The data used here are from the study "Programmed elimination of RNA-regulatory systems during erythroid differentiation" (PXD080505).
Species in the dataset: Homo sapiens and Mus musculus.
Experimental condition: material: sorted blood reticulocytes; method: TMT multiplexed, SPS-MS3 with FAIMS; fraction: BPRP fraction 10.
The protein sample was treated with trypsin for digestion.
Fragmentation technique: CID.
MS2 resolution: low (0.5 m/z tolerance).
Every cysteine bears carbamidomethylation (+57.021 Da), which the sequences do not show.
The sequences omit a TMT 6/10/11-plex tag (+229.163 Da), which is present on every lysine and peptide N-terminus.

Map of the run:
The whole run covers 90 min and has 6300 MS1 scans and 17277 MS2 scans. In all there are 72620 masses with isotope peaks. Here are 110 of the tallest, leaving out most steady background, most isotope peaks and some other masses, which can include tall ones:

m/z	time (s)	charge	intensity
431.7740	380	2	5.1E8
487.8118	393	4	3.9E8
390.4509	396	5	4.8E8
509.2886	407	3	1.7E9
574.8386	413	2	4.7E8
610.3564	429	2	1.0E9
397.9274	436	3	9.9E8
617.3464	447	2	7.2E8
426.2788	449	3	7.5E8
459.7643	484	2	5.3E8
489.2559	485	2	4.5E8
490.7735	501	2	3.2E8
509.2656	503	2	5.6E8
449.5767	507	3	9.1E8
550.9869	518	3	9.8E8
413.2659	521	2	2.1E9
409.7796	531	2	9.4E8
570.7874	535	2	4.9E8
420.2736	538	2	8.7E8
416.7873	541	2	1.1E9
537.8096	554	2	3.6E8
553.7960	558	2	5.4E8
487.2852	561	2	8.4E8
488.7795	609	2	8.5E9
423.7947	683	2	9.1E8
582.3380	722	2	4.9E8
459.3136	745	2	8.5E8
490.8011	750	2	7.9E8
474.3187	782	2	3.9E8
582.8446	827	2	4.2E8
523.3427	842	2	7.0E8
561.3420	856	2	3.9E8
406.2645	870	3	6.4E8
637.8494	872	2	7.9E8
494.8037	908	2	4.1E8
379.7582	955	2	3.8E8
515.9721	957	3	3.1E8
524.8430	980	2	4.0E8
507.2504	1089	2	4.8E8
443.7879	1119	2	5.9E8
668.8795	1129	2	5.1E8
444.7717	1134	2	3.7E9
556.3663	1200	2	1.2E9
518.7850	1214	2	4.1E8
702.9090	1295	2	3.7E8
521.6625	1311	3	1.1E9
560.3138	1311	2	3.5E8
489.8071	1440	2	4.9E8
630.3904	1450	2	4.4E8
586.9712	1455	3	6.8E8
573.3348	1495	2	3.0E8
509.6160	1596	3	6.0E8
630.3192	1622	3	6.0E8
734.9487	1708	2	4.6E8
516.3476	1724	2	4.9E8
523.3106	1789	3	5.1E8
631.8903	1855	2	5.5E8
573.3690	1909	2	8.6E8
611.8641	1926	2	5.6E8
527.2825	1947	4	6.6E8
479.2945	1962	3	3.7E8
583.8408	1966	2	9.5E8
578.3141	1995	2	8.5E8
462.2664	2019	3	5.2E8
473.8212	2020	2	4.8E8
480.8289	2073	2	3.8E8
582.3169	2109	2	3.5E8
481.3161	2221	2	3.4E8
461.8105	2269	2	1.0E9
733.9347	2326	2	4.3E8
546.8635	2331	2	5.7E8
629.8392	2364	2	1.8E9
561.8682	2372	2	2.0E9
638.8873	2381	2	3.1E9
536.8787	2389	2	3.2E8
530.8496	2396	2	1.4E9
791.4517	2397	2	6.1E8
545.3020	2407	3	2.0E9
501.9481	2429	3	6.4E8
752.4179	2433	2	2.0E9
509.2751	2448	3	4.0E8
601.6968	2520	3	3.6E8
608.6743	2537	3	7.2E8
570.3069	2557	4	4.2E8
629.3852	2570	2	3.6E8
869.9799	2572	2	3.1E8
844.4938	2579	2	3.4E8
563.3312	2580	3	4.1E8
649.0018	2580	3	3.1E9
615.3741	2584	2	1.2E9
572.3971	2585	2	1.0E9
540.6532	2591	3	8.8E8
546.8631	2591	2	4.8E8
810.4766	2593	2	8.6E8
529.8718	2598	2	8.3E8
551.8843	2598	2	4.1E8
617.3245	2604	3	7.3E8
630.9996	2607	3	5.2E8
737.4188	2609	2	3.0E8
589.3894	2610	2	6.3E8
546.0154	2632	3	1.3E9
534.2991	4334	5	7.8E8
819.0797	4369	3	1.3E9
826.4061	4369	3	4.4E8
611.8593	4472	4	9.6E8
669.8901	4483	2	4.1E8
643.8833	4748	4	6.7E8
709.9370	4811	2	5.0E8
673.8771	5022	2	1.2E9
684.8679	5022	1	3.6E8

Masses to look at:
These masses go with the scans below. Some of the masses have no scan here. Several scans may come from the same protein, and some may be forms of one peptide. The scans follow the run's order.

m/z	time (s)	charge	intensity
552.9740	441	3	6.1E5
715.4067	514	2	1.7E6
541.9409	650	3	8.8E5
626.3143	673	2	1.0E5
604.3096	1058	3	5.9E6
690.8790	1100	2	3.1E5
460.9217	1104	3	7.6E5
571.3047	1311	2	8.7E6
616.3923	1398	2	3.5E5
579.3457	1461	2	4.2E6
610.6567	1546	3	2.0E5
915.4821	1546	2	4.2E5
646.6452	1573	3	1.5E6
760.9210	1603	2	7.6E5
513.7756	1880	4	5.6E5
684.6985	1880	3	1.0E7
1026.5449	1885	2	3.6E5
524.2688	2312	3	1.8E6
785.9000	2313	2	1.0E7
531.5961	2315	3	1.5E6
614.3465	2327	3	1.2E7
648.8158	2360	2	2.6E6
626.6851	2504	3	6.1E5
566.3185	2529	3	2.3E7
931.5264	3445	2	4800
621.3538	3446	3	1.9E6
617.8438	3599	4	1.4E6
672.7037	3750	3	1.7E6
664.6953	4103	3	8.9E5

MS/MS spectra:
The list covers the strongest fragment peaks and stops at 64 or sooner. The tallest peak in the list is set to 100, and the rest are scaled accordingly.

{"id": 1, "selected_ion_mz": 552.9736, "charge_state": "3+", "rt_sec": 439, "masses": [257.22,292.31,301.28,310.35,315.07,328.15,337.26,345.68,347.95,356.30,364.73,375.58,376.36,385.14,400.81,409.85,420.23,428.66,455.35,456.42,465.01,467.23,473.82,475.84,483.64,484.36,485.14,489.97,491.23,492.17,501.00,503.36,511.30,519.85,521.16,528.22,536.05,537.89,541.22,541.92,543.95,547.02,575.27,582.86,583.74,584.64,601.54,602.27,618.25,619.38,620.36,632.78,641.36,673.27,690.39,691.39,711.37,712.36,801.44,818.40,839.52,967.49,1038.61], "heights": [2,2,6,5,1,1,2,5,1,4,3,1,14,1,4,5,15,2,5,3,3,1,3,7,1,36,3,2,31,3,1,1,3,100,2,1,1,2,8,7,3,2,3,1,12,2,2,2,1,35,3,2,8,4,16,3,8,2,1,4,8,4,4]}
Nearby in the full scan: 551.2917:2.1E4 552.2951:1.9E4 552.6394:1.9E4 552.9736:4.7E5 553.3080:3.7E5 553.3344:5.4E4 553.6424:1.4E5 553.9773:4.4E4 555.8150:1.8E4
Peak assignments: y_3++ (310.35), y_4++ (345.68), y_1 (376.36), y_5++ (409.85), b_5++ (420.23), b_2 (455.35), y_6++ (473.82), b_6++ (484.36), y_2 (491.23), y_2 M+1 (492.17), b_7++ (519.85), y_7++ (537.89), b_8++ (583.74), y_3 (619.38), y_3 M+1 (620.36), b_9++ (641.36), y_4 (690.39), y_4 M+1 (691.39), b_4 (711.37), b_4 M+1 (712.36), y_5 (818.40), b_5 (839.52), b_6 (967.49), b_7 (1038.61)
Match: PQQQQQAQDK, 0.99
From: Kell blood group glycoprotein homolog (Kel, Q9EQF2)

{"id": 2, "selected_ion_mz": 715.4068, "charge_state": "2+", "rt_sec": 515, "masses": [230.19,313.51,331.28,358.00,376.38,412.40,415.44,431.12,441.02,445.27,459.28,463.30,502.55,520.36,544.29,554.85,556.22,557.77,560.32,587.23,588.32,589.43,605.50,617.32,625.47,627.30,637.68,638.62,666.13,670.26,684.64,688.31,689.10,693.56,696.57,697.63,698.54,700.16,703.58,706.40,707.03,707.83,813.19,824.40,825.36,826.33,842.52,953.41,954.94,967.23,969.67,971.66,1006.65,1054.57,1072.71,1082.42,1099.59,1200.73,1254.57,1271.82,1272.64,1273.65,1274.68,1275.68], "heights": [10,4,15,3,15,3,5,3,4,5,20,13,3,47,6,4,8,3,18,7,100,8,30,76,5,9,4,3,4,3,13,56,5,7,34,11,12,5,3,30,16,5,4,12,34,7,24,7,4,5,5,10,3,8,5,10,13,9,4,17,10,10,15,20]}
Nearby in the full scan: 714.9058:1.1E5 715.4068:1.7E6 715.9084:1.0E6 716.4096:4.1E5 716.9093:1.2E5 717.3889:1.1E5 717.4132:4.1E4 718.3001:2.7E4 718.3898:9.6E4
Peak assignments: b_1 (331.28), y_1 (376.38), y_2-H2O (445.27), b_2 (459.28), y_2 (463.30), y_3 (520.36), a_3 (560.32), b_3 (588.32), b_3 M+1 (589.43), y_4 (617.32), parent-H2O++ (706.40), y_6-H2O (824.40), y_6 (842.52), y_7 (971.66), b_8 (1054.57), y_8 (1099.59)
Match: TQEQPPGSK, 0.99
From: Rho GTPase-activating protein 23 (Arhgap23, Q69ZH9)

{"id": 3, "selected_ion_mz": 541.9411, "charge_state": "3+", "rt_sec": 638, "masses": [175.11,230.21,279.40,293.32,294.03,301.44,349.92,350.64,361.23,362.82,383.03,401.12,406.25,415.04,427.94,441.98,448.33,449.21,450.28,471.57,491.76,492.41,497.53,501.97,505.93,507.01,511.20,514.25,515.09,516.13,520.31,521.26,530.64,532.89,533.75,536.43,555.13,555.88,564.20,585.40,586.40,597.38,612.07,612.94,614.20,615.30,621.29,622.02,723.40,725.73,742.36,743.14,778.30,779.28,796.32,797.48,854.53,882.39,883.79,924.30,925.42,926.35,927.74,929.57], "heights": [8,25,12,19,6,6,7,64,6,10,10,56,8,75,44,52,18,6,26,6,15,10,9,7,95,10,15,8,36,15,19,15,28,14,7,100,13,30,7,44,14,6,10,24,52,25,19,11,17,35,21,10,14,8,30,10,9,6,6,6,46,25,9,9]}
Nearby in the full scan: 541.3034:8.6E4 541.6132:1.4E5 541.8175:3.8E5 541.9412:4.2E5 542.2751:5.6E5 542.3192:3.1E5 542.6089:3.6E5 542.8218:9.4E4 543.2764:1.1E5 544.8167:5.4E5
Peak assignments: y_1 (175.11), b_3++ (293.32), b_4++ (350.64), y_3 (401.12), b_5++ (415.04), y_11+++ (441.98), b_2 (448.33), b_2 M+1 (449.21), b_6++ (450.28), b_7++ (505.93), y_4 (515.09), y_4 M+1 (516.13), y_9++ (520.31), b_8++ (555.13), b_3 (585.40), b_3 M+1 (586.40), y_5-NH3 (597.38), y_5 (614.20), y_5 M+1 (615.30), b_11++ (725.73), y_7 (796.32), y_7 M+1 (797.48), b_6-NH3 (882.39), y_8 (925.42), y_8 M+1 (926.35)
Match: AFHNEAQ(-nh3)VNPER, 0.55 / AFHN(-nh3)EAQVNPER, 0.05
These differ only in where the modification sits.
From: T-complex protein 1 subunit alpha (Tcp1, P11983), if the peptide is right

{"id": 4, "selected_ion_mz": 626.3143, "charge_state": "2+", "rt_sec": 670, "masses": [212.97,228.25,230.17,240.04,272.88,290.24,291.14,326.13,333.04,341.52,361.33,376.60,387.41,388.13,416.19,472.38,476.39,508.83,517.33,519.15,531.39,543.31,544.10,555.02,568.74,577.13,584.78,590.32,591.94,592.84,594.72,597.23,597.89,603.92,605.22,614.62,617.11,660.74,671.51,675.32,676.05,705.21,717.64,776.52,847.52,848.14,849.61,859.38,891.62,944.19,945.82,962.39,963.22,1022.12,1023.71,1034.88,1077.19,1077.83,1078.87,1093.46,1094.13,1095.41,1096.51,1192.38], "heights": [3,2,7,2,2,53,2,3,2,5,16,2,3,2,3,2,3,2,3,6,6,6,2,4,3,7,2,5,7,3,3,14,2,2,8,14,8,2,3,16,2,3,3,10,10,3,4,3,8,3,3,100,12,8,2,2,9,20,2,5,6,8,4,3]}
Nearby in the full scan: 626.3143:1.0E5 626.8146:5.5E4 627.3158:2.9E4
Peak assignments: y_2 (290.24), b_1 (361.33), y_3-NH3 (388.13), y_4 (476.39), parent-H2O++ (617.11), b_4 (675.32), b_5 (776.52), b_6 (847.52), y_8 (891.62), b_7 (962.39), b_7 M+1 (963.22), b_8 (1077.83), b_8 M+1 (1078.87)
Match: MSVQTADDR, 0.99
From: Type II inositol 1,4,5-trisphosphate 5-phosphatase (Inpp5b, Q8K337)

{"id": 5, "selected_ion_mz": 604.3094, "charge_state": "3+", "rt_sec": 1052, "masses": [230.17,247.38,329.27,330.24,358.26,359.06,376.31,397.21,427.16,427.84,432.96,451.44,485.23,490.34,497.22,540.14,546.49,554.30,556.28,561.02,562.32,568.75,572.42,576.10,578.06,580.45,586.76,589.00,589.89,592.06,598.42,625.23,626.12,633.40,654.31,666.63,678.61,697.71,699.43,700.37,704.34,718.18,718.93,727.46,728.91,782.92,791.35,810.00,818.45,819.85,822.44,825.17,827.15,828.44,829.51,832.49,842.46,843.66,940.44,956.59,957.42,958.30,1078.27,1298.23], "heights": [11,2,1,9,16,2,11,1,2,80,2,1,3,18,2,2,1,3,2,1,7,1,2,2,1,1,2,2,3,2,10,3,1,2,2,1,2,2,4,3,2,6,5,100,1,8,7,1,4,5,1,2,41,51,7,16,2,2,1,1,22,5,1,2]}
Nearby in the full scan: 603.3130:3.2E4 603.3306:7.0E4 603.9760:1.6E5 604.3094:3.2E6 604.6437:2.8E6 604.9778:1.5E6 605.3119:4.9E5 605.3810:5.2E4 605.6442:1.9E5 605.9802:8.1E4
Peak assignments: none
Match: none found

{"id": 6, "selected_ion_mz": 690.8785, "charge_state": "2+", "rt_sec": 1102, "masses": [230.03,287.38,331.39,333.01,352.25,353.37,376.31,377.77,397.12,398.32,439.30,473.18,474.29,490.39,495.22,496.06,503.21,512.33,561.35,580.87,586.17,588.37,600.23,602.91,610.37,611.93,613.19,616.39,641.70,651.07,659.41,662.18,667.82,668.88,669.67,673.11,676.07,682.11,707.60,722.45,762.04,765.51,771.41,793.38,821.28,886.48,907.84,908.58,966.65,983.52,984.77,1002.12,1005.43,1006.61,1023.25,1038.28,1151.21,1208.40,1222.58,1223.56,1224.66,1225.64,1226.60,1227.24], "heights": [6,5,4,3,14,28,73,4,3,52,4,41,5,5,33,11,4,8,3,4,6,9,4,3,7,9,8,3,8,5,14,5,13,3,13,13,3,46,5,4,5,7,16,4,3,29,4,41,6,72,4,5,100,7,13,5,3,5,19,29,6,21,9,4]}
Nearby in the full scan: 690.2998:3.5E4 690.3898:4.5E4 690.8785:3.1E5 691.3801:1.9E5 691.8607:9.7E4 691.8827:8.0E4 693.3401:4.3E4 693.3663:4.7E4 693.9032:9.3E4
Peak assignments: y_1 (376.31), b_3 (495.22), b_3 M+1 (496.06), y_7++ (512.33), y_3 (588.37), y_4 (659.41), parent-H2O++ (682.11), b_5 (722.45), b_6 (793.38), y_6 (886.48), b_8 (1005.43), b_8 M+1 (1006.61)
Match: GADINAPDK and a sodium ion in place of a proton (+21.982 Da), position not fixed by the fragments, 0.90
From: Myotrophin (Mtpn, P62774)

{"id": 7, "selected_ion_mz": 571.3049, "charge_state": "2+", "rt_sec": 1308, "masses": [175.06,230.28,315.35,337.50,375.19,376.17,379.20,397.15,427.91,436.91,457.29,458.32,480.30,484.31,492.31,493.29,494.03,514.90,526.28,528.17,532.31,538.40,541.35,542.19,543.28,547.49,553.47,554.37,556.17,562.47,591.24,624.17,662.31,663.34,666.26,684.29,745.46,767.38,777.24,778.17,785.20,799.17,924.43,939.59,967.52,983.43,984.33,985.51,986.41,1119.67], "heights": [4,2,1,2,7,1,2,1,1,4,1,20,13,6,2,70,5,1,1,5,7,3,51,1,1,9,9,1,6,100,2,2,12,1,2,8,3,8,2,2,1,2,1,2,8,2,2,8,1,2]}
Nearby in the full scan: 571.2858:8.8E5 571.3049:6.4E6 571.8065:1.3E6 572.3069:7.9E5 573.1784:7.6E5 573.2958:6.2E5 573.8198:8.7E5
Peak assignments: y_1 (175.06), y_3 (375.19), y_3 M+1 (376.17), b_2 (480.30), parent-H2O++ (562.47), y_6 (662.31), y_6 M+1 (663.34), b_5 (767.38), b_7 (967.52)
Match: LDASESLR with a sodium ion in place of a proton (+21.982 Da); the site is not settled, 0.90
From: Clathrin heavy chain 1 (Cltc, Q68FD5)

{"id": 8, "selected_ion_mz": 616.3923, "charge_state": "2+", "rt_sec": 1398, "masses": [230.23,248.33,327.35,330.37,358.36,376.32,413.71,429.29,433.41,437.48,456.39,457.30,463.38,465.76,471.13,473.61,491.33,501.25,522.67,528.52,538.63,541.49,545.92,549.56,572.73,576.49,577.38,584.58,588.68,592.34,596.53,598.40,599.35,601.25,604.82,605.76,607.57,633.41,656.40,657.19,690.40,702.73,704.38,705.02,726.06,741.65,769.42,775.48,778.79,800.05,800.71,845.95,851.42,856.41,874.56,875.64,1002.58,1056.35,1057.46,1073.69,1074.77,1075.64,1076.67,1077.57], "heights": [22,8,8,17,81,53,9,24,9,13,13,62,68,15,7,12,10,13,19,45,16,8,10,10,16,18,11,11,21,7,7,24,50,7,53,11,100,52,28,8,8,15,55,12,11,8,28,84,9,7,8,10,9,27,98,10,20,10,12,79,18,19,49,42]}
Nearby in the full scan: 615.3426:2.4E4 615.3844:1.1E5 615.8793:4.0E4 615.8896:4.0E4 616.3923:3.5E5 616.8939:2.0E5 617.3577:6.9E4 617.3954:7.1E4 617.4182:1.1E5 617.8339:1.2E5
Peak assignments: a_1 (330.37), b_1 or y_1-H2O (358.36), y_1 (376.32), a_2 (429.29), b_2 (457.30), y_2 (463.38), b_3 (528.52), y_3 (576.49), b_4 (599.35), parent-H2O++ (607.57), y_4 (633.41), b_5 (656.40), y_5 (704.38), b_6 (769.42), y_6 (775.48), b_7 (856.41), y_7 (874.56), y_7 M+1 (875.64)
Match: QVAAGISK, 0.99
From: Threonine--tRNA ligase 2, cytoplasmic (Tars3, Q8BLY2)

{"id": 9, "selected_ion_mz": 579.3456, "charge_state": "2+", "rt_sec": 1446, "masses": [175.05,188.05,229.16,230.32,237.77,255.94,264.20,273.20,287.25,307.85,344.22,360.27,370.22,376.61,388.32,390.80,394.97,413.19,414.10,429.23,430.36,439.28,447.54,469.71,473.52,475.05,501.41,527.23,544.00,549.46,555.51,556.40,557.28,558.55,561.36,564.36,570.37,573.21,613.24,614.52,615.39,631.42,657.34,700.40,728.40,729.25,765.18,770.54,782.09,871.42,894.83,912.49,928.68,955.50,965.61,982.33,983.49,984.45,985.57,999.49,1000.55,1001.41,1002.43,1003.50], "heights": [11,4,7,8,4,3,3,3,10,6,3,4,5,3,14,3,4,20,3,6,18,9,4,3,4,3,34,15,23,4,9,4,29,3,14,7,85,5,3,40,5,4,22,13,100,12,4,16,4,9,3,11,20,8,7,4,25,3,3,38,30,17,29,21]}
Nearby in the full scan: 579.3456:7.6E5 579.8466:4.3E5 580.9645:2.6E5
Peak assignments: y_1 (175.05), y_2-NH3 (229.16), b_1 (287.25), a_2 (360.27), b_2-H2O (370.22), b_2 (388.32), y_4-NH3 (413.19), y_4-NH3 M+1 (414.10), y_4 (430.36), b_3 (501.41), y_5-NH3 (527.23), parent-H2O++ (570.37), b_4 (614.52), b_4 M+1 (615.39), y_6 (657.34), b_5 (728.40), b_5 M+1 (729.25), y_7 (770.54), y_8 (871.42), b_7 (912.49), b_8-H2O (965.61), b_8 (983.49), b_8 M+1 (984.45)
Match: GTLLNPSAR, 0.98
From: Kell blood group glycoprotein homolog (Kel, Q9EQF2)

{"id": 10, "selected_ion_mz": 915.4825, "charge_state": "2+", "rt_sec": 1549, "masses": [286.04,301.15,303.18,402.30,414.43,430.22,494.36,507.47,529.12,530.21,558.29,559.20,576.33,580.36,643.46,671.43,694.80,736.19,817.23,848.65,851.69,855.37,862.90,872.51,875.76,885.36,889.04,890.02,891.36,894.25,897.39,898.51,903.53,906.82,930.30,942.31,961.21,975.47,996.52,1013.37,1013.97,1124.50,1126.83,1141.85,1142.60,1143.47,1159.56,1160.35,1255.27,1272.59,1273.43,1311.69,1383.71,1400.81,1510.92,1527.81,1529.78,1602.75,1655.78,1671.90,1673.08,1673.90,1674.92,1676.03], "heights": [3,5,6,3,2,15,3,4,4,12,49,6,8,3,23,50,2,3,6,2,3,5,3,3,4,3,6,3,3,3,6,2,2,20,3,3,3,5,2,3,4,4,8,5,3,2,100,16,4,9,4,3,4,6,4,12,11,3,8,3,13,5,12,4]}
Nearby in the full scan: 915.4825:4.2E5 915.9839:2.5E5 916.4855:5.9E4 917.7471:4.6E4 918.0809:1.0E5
Peak assignments: y_2-NH3 (286.04), b_1 (301.15), y_2 (303.18), a_2 (402.30), b_2 (430.22), a_3 (530.21), b_3 (558.29), y_5 (576.33), y_11++ (580.36), a_4 (643.46), b_4 (671.43), b_6 (855.37), y_9 (975.47), b_8-NH3 (996.52), y_11-NH3 (1142.60), y_11-NH3 M+1 (1143.47), y_11 (1159.56), y_12 (1272.59), y_12 M+1 (1273.43), b_11 (1311.69), y_13-NH3 (1383.71), y_13 (1400.81), b_13 (1527.81), y_14 (1529.78), b_14 (1655.78)
Match: AEQLPSSALQGSEQR, 0.99
From: Rab GTPase-binding effector protein 2 (Rabep2, Q91WG2)

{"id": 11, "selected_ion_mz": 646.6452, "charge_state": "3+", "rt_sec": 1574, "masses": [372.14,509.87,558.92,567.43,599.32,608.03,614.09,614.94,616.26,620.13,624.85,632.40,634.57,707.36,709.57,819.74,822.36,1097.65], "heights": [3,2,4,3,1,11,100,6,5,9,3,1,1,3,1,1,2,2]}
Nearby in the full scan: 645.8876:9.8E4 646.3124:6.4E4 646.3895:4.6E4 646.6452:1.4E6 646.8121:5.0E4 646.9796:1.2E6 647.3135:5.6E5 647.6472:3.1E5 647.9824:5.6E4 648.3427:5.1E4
Peak assignments: b_3-H3PO4++ (372.14), b_5-H3PO4++ (509.87), b_5++ (558.92), b_6-H3PO4++ (567.43), b_6-NH3++ (608.03), parent-H3PO4+++ (614.09), b_6++ (616.26), y_6 (707.36), y_7 (822.36)
Match: S(ph)KSCDDGLNTFR, 0.50 / SKS(ph)CDDGLNTFR, 0.40
These differ only in where the modification sits.
From: Rho GTPase-activating protein 23 (Arhgap23, Q69ZH9)

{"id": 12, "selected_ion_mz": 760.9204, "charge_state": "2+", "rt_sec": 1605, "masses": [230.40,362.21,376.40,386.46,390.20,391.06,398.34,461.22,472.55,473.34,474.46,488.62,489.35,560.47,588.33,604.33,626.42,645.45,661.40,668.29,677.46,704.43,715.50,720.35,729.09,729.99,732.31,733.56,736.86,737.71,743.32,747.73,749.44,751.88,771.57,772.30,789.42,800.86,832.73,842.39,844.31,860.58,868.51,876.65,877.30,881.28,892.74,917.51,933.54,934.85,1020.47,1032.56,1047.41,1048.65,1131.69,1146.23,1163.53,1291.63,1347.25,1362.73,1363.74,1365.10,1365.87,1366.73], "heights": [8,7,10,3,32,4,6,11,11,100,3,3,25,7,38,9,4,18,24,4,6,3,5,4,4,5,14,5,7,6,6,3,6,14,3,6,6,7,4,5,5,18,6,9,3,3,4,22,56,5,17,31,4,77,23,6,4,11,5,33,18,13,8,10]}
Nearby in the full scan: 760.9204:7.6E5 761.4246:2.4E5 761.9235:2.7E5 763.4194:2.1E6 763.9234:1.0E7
Peak assignments: a_1 (362.21), y_1 (376.40), b_1 (390.20), b_1 M+1 (391.06), a_2 (461.22), y_2 (473.34), y_2 M+1 (474.46), b_2 (489.35), a_3 (560.47), b_3 (588.33), y_3 (604.33), b_4 (645.45), y_4 (661.40), a_5 (704.43), b_5 (732.31), parent-H2O++ (751.88), y_5 (789.42), b_6-H2O (842.39), b_6 (860.58), y_6 (876.65), b_7 (917.51), y_7 (933.54), a_8 (1020.47), y_8 (1032.56), b_8 (1048.65), y_9 (1131.69)
Match: CVVGSQGMPK, 0.99
From: T-complex protein 1 subunit alpha (Tcp1, P11983)

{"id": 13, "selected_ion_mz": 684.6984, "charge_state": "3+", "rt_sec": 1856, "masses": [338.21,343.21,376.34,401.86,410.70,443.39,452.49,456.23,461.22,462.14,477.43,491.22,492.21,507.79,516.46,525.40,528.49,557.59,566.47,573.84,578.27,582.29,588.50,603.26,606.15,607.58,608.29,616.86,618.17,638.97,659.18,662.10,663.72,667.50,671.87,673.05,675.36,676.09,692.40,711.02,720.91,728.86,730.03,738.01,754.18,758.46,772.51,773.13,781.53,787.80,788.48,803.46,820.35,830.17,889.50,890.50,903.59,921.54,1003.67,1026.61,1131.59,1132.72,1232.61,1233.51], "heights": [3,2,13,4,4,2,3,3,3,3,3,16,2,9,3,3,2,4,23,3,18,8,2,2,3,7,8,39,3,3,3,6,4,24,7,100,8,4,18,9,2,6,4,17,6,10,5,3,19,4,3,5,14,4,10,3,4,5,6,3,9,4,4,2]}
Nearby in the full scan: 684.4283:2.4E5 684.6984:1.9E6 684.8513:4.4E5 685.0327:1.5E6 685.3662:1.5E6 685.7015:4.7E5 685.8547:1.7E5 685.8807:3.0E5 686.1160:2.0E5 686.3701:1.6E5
Peak assignments: b_1 (343.21), y_1 (376.34), b_2 (456.23), y_2 (491.22), y_2 M+1 (492.21), b_8++ (566.47), y_3 (578.27), y_8++ (582.29), b_9-H2O++ or b_9-NH3++ (608.29), b_9++ (616.86), y_4-NH3 (675.36), y_4 (692.40), b_11++ (738.01), b_5 (758.46), b_12++ (781.53), y_5 (820.35), b_6 (889.50), b_6 M+1 (890.50), y_6 (921.54), b_7 (1003.67), b_8 (1131.59), b_8 M+1 (1132.72), b_9 (1232.61), b_9 M+1 (1233.51)
Match: ILSSQMNQTQNSDK, 0.99
From: Guanylate-binding protein 7 (Gbp7, Q91Z40)

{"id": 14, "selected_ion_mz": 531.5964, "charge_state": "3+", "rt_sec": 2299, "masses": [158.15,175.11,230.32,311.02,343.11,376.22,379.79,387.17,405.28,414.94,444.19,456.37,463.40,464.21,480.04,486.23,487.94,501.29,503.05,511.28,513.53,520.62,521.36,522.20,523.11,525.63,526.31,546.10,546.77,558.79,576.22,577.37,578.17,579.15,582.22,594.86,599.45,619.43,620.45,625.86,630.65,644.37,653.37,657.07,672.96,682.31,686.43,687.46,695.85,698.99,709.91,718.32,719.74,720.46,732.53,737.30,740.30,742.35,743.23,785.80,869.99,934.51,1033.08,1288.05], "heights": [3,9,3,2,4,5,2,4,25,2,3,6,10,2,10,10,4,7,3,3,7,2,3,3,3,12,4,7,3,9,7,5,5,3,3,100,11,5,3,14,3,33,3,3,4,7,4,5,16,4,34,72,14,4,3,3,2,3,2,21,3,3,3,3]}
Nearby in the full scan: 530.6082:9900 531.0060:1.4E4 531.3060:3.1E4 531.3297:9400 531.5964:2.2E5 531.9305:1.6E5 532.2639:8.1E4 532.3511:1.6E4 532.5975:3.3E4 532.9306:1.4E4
Peak assignments: y_1-NH3 (158.15), y_1 (175.11), y_3 (405.28), y_7++ (444.19), b_2 (456.37), y_8++ (487.94), parent-H2O+++ (525.63), b_8++ (594.86), y_5 (599.45), b_3 (619.43), y_10++ (625.86), b_9++ (644.37), b_10++ (709.91)
Match: ILYSQCGDVMR with a sodium ion in place of a proton (+21.982 Da) (unlocalised), 0.40
From: Myosin light polypeptide 6 (Myl6, Q60605) (or a close relative), if the peptide is right

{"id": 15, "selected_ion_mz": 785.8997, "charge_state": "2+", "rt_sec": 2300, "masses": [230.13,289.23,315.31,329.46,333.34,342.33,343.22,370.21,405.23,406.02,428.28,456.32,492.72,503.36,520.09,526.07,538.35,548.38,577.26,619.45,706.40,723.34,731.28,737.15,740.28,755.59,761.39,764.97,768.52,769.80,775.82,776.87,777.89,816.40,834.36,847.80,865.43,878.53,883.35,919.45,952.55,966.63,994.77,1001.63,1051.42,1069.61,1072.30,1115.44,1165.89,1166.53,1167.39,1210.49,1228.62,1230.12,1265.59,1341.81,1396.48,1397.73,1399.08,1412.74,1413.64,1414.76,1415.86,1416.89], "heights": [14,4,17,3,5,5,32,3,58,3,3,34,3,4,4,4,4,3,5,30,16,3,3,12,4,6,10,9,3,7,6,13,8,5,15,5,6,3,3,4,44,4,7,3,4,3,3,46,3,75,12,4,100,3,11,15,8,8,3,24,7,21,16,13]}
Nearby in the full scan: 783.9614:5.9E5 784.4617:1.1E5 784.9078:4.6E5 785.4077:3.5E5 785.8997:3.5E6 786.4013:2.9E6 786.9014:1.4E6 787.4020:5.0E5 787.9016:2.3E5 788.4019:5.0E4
Peak assignments: a_1 (315.31), b_1 (343.22), y_3 (405.23), a_2 (428.28), b_2 (456.32), y_4 (520.09), y_5 (577.26), b_3 (619.45), b_4 (706.40), y_6 (737.15), parent-H2O++ (776.87), b_5-H2O (816.40), b_5 (834.36), y_7 (865.43), y_8 (952.55), b_7 (1051.42), y_9 (1115.44), b_8 (1166.53), b_8 M+1 (1167.39), y_10-H2O (1210.49), y_10 (1228.62), b_9 (1265.59)
Match: ILYSQCGDVMR, 0.99
From: Myosin light polypeptide 6 (Myl6, Q60605) (or a close relative)

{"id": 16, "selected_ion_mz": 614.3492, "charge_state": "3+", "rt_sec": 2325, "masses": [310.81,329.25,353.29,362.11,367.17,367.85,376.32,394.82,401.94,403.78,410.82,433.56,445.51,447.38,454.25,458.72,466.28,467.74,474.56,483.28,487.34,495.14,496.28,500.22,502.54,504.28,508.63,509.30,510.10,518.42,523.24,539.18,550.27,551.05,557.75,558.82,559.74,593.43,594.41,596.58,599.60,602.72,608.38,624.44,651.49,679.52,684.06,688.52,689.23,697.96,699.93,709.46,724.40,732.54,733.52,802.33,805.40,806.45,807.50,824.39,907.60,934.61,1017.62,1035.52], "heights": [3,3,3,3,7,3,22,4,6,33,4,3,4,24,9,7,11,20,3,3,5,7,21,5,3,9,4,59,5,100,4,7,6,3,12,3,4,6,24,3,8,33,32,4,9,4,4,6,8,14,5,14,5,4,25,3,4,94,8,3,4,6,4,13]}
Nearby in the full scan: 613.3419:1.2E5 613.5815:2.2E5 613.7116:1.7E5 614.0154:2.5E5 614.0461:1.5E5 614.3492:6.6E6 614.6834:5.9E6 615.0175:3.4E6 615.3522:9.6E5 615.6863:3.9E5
Peak assignments: b_1 (329.25), y_1 (376.32), y_5++ (403.78), b_6++ (410.82), y_2 (447.38), y_6++ (454.25), b_2 (466.28), b_7++ (467.74), b_8-H2O++ (509.30), b_8++ (518.42), b_9-H2O++ (557.75), y_3 (594.41), parent-H2O+++ (608.38), b_10++ (624.44), y_11++ (688.52), b_11++ (697.96), y_4 (709.46), b_5 or b_12++ (733.52), y_5 (806.45), y_5 M+1 (807.50), y_6 (907.60), b_7 (934.61), b_8-H2O (1017.62), b_8 (1035.52)
Match: VHGPLSNTPDFAK, 0.99
From: Kell blood group glycoprotein homolog (Kel, Q9EQF2)

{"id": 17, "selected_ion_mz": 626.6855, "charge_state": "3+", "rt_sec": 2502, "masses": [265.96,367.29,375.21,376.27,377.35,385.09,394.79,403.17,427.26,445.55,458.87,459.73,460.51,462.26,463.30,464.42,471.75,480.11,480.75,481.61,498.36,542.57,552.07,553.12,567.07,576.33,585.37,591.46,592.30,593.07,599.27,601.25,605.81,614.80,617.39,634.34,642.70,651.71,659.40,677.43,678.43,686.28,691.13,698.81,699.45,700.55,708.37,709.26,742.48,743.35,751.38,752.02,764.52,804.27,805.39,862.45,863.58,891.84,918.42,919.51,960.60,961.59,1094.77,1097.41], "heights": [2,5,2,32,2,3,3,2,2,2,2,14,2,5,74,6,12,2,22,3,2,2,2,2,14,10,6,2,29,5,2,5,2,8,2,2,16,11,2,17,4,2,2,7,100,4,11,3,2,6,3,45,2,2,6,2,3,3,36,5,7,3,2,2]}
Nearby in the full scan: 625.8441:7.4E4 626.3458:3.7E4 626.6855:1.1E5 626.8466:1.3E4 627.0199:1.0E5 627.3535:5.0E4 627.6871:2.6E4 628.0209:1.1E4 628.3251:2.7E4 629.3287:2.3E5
Peak assignments: y_1 (376.27), b_6++ (459.73), y_2 (463.30), y_2 M+1 (464.42), y_7-H2O++ (471.75), y_7++ (480.75), y_3 (576.33), a_3 or b_9-H2O++ (592.30), b_10-H2O++ (642.70), b_10++ (651.71), y_4-H2O (659.40), y_4 (677.43), y_4 M+1 (678.43), b_11-H2O++ (699.45), b_11++ (708.37), y_12++ (751.38), b_12++ (752.02), b_5 (805.39), y_6 (863.58), b_6 (918.42), b_6 M+1 (919.51), y_7 (960.60), y_7 M+1 (961.59)
Match: M(ox)ENANIPSVTLSK, 0.99
From: Type II inositol 1,4,5-trisphosphate 5-phosphatase (Inpp5b, Q8K337)

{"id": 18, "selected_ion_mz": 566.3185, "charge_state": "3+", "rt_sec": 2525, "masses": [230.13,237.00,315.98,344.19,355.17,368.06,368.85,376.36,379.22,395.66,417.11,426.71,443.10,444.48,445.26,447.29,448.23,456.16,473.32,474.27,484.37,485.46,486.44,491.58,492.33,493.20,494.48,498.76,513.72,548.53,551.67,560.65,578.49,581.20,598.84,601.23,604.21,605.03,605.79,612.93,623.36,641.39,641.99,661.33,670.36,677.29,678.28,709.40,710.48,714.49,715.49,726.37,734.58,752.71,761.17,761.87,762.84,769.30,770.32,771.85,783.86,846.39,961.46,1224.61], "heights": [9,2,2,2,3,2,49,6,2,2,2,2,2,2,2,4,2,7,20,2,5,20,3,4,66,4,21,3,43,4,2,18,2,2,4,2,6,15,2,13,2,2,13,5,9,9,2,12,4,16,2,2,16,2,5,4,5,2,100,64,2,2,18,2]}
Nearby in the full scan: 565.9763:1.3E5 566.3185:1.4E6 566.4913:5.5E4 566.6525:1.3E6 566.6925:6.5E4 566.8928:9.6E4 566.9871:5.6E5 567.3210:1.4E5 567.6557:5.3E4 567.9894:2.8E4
Peak assignments: b_1 (344.19), y_1 (376.36), y_2 (473.32), y_2 M+1 (474.27), b_7++ (492.33), parent-H2O+++ (560.65), y_3 (601.23), b_9++ (612.93), y_10++ (677.29), y_4 (714.49), y_4 M+1 (715.49), y_6-H2O (961.46), b_9 (1224.61)
Match: NFGIGQDIQPK with a sodium ion in place of a proton (+21.982 Da); the site is not settled, 0.40
From: Large ribosomal subunit protein eL8 (Rpl7a, P12970), if the peptide is right

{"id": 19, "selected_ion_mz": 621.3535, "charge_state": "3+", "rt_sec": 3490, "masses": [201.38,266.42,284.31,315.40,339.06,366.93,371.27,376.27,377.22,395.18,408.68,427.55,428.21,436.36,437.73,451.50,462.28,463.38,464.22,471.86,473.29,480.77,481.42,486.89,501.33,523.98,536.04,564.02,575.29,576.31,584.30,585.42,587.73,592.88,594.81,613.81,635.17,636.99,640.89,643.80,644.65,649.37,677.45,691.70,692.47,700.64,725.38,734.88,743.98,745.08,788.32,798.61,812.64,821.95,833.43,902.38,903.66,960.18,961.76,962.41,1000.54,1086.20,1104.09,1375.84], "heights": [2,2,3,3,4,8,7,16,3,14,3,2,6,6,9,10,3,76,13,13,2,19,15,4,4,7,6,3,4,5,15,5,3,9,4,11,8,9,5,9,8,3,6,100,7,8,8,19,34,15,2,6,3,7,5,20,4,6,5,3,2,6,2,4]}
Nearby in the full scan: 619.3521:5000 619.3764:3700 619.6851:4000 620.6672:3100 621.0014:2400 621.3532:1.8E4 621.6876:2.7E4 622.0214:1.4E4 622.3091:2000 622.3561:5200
Relative to scan 17, this peptide measures about 16.00 Da lighter. Shared peaks include that scan's y_1, y_2, y_4 and y_7++. Shifted by that mass, divided by the ion's charge: scan 17's b_6 to 902.38, b_6++ to 451.50, b_10++ to 643.80, b_11++ to 700.64, b_12++ to 743.98.
Peak assignments: y_1 (376.27), y_1 M+1 (377.22), b_5++ (395.18), b_6++ (451.50), a_2 (462.28), y_2 (463.38), y_2 M+1 (464.22), y_7-H2O++ (471.86), y_7++ (480.77), b_9-H2O++ (584.30), b_10++ (643.80), y_4 (677.45), b_11-H2O++ (691.70), b_11++ (700.64), b_12-H2O++ (734.88), b_12++ (743.98), b_6 (902.38)
Match: MENANIPSVTLSK, 0.99
From: Type II inositol 1,4,5-trisphosphate 5-phosphatase (Inpp5b, Q8K337)

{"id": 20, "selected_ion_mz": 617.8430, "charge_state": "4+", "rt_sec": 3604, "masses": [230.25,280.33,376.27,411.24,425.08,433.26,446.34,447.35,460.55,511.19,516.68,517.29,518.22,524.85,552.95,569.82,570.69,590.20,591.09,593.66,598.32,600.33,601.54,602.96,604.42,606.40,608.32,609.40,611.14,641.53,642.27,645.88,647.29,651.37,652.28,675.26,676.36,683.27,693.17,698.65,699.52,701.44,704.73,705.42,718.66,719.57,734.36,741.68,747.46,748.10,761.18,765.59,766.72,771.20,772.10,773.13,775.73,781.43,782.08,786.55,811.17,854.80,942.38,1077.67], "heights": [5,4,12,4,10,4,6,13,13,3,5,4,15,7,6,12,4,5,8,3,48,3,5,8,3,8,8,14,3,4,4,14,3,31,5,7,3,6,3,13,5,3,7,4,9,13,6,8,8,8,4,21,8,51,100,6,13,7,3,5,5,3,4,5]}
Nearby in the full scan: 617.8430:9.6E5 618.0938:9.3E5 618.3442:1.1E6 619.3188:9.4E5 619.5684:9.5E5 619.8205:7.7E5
Peak assignments: none
Match: unidentified

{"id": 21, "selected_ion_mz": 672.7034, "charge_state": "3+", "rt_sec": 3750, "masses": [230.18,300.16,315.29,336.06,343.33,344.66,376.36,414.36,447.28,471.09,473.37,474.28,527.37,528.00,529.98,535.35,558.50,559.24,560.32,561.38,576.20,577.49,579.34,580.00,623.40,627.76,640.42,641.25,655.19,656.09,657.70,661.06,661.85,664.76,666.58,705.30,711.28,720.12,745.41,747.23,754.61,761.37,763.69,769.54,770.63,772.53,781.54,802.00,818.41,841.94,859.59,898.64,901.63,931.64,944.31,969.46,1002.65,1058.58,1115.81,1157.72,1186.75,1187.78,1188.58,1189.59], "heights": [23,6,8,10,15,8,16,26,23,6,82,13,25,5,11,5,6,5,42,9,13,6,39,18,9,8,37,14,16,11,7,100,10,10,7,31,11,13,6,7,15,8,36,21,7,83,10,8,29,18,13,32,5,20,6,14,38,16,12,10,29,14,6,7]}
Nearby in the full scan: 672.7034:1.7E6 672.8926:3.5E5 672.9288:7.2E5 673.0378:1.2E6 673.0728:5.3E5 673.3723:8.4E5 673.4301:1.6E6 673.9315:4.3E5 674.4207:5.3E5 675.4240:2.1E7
Peak assignments: y_1 (376.36), y_2 (473.37), y_2 M+1 (474.28), y_8-H2O++ (528.00), b_7++ (529.98), y_3 (560.32), y_3 M+1 (561.38), b_8++ (579.34), b_3 (623.40), b_10++ (664.76), b_11-H2O++ (720.12), y_5 (745.41), y_12++ (747.23), b_12-H2O++ (763.69), b_12++ (772.53), b_5 (781.54), y_6 (859.59), b_6 (944.31), b_7 (1058.58), b_8 (1157.72)
Match: FFVGTYNVNGQSPK, 0.99
From: Type II inositol 1,4,5-trisphosphate 5-phosphatase (Inpp5b, Q8K337)

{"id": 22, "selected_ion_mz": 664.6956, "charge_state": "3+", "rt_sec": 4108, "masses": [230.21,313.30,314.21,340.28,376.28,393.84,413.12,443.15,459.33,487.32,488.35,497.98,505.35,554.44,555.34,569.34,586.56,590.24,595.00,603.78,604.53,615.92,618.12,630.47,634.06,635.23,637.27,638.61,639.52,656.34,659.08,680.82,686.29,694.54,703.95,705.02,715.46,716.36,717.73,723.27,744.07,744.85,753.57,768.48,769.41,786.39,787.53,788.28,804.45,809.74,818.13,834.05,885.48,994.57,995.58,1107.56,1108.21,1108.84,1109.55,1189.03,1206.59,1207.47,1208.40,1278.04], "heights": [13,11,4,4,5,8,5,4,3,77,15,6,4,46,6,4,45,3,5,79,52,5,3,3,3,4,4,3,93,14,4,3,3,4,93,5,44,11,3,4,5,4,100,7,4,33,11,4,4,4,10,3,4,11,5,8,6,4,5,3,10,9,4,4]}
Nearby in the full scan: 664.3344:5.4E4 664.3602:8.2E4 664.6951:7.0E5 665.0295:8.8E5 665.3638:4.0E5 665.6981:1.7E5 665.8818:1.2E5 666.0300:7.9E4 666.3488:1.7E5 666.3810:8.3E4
Peak assignments: none
Match: none found

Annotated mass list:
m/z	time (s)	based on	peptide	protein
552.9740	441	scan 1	PQQQQQAQDK	Kel
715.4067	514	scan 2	TQEQPPGSK	Arhgap23
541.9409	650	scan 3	AFHNEAQ(-nh3)VNPER (uncertain)	Tcp1, if the peptide is right
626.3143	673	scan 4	MSVQTADDR	Inpp5b
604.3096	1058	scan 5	unknown	-
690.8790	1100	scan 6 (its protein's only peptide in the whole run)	GADINAPDK with a sodium ion in place of a proton (+21.982 Da) (unlocalised)	Mtpn (rests on one peptide)
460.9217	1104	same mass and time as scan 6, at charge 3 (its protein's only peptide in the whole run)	GADINAPDK plus a sodium ion in place of a proton (+21.982 Da), site not determined	Mtpn (rests on one peptide)
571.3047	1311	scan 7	LDASESLR, carrying a sodium ion in place of a proton (+21.982 Da) at an undetermined site	Cltc
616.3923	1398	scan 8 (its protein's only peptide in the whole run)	QVAAGISK	Tars3 (rests on one peptide)
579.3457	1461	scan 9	GTLLNPSAR	Kel
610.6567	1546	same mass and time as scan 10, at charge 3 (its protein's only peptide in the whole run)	AEQLPSSALQGSEQR	Rabep2 (rests on one peptide)
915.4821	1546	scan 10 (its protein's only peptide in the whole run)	AEQLPSSALQGSEQR	Rabep2 (rests on one peptide)
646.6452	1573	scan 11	S(ph)KSCDDGLNTFR (site uncertain)	Arhgap23
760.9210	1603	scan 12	CVVGSQGMPK	Tcp1
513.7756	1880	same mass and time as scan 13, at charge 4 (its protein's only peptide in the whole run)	ILSSQMNQTQNSDK	Gbp7 (rests on one peptide)
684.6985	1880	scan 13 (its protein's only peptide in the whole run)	ILSSQMNQTQNSDK	Gbp7 (rests on one peptide)
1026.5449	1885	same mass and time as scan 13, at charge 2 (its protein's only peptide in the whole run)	ILSSQMNQTQNSDK	Gbp7 (rests on one peptide)
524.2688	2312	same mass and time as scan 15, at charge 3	ILYSQCGDVMR	Myl6 (or a close relative)
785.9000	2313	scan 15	ILYSQCGDVMR	Myl6 (or a close relative)
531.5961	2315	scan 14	ILYSQCGDVMR with a sodium ion in place of a proton (+21.982 Da); the site is not settled (only a guess)	Myl6 (or a close relative), if the peptide is right
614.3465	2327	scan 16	VHGPLSNTPDFAK	Kel
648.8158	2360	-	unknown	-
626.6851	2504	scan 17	M(ox)ENANIPSVTLSK	Inpp5b
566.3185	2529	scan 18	NFGIGQDIQPK + a sodium ion in place of a proton (+21.982 Da) (site open) (only a guess)	Rpl7a, if the peptide is right
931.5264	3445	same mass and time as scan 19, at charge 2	MENANIPSVTLSK	Inpp5b
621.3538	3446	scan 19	MENANIPSVTLSK	Inpp5b
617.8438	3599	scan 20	unknown	-
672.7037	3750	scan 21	FFVGTYNVNGQSPK	Inpp5b
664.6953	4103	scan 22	unknown	-

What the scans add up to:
- Scans 1, 9 and 16: 3 peptides of Kell blood group glycoprotein homolog (Kel, Q9EQF2). These scans cover residues 269-278, 682-694 and 701-709 of its 713 residues.
- Scans 2 and 11: 2 peptides of Rho GTPase-activating protein 23 (Arhgap23, Q69ZH9). These scans cover residues 617-628 and 864-872 of its 1483 residues.
- Scans 4, 17, 19 and 21: 3 peptides of Type II inositol 1,4,5-trisphosphate 5-phosphatase (Inpp5b, Q8K337). These scans cover residues 347-360, 662-674 and 812-820 of its 993 residues.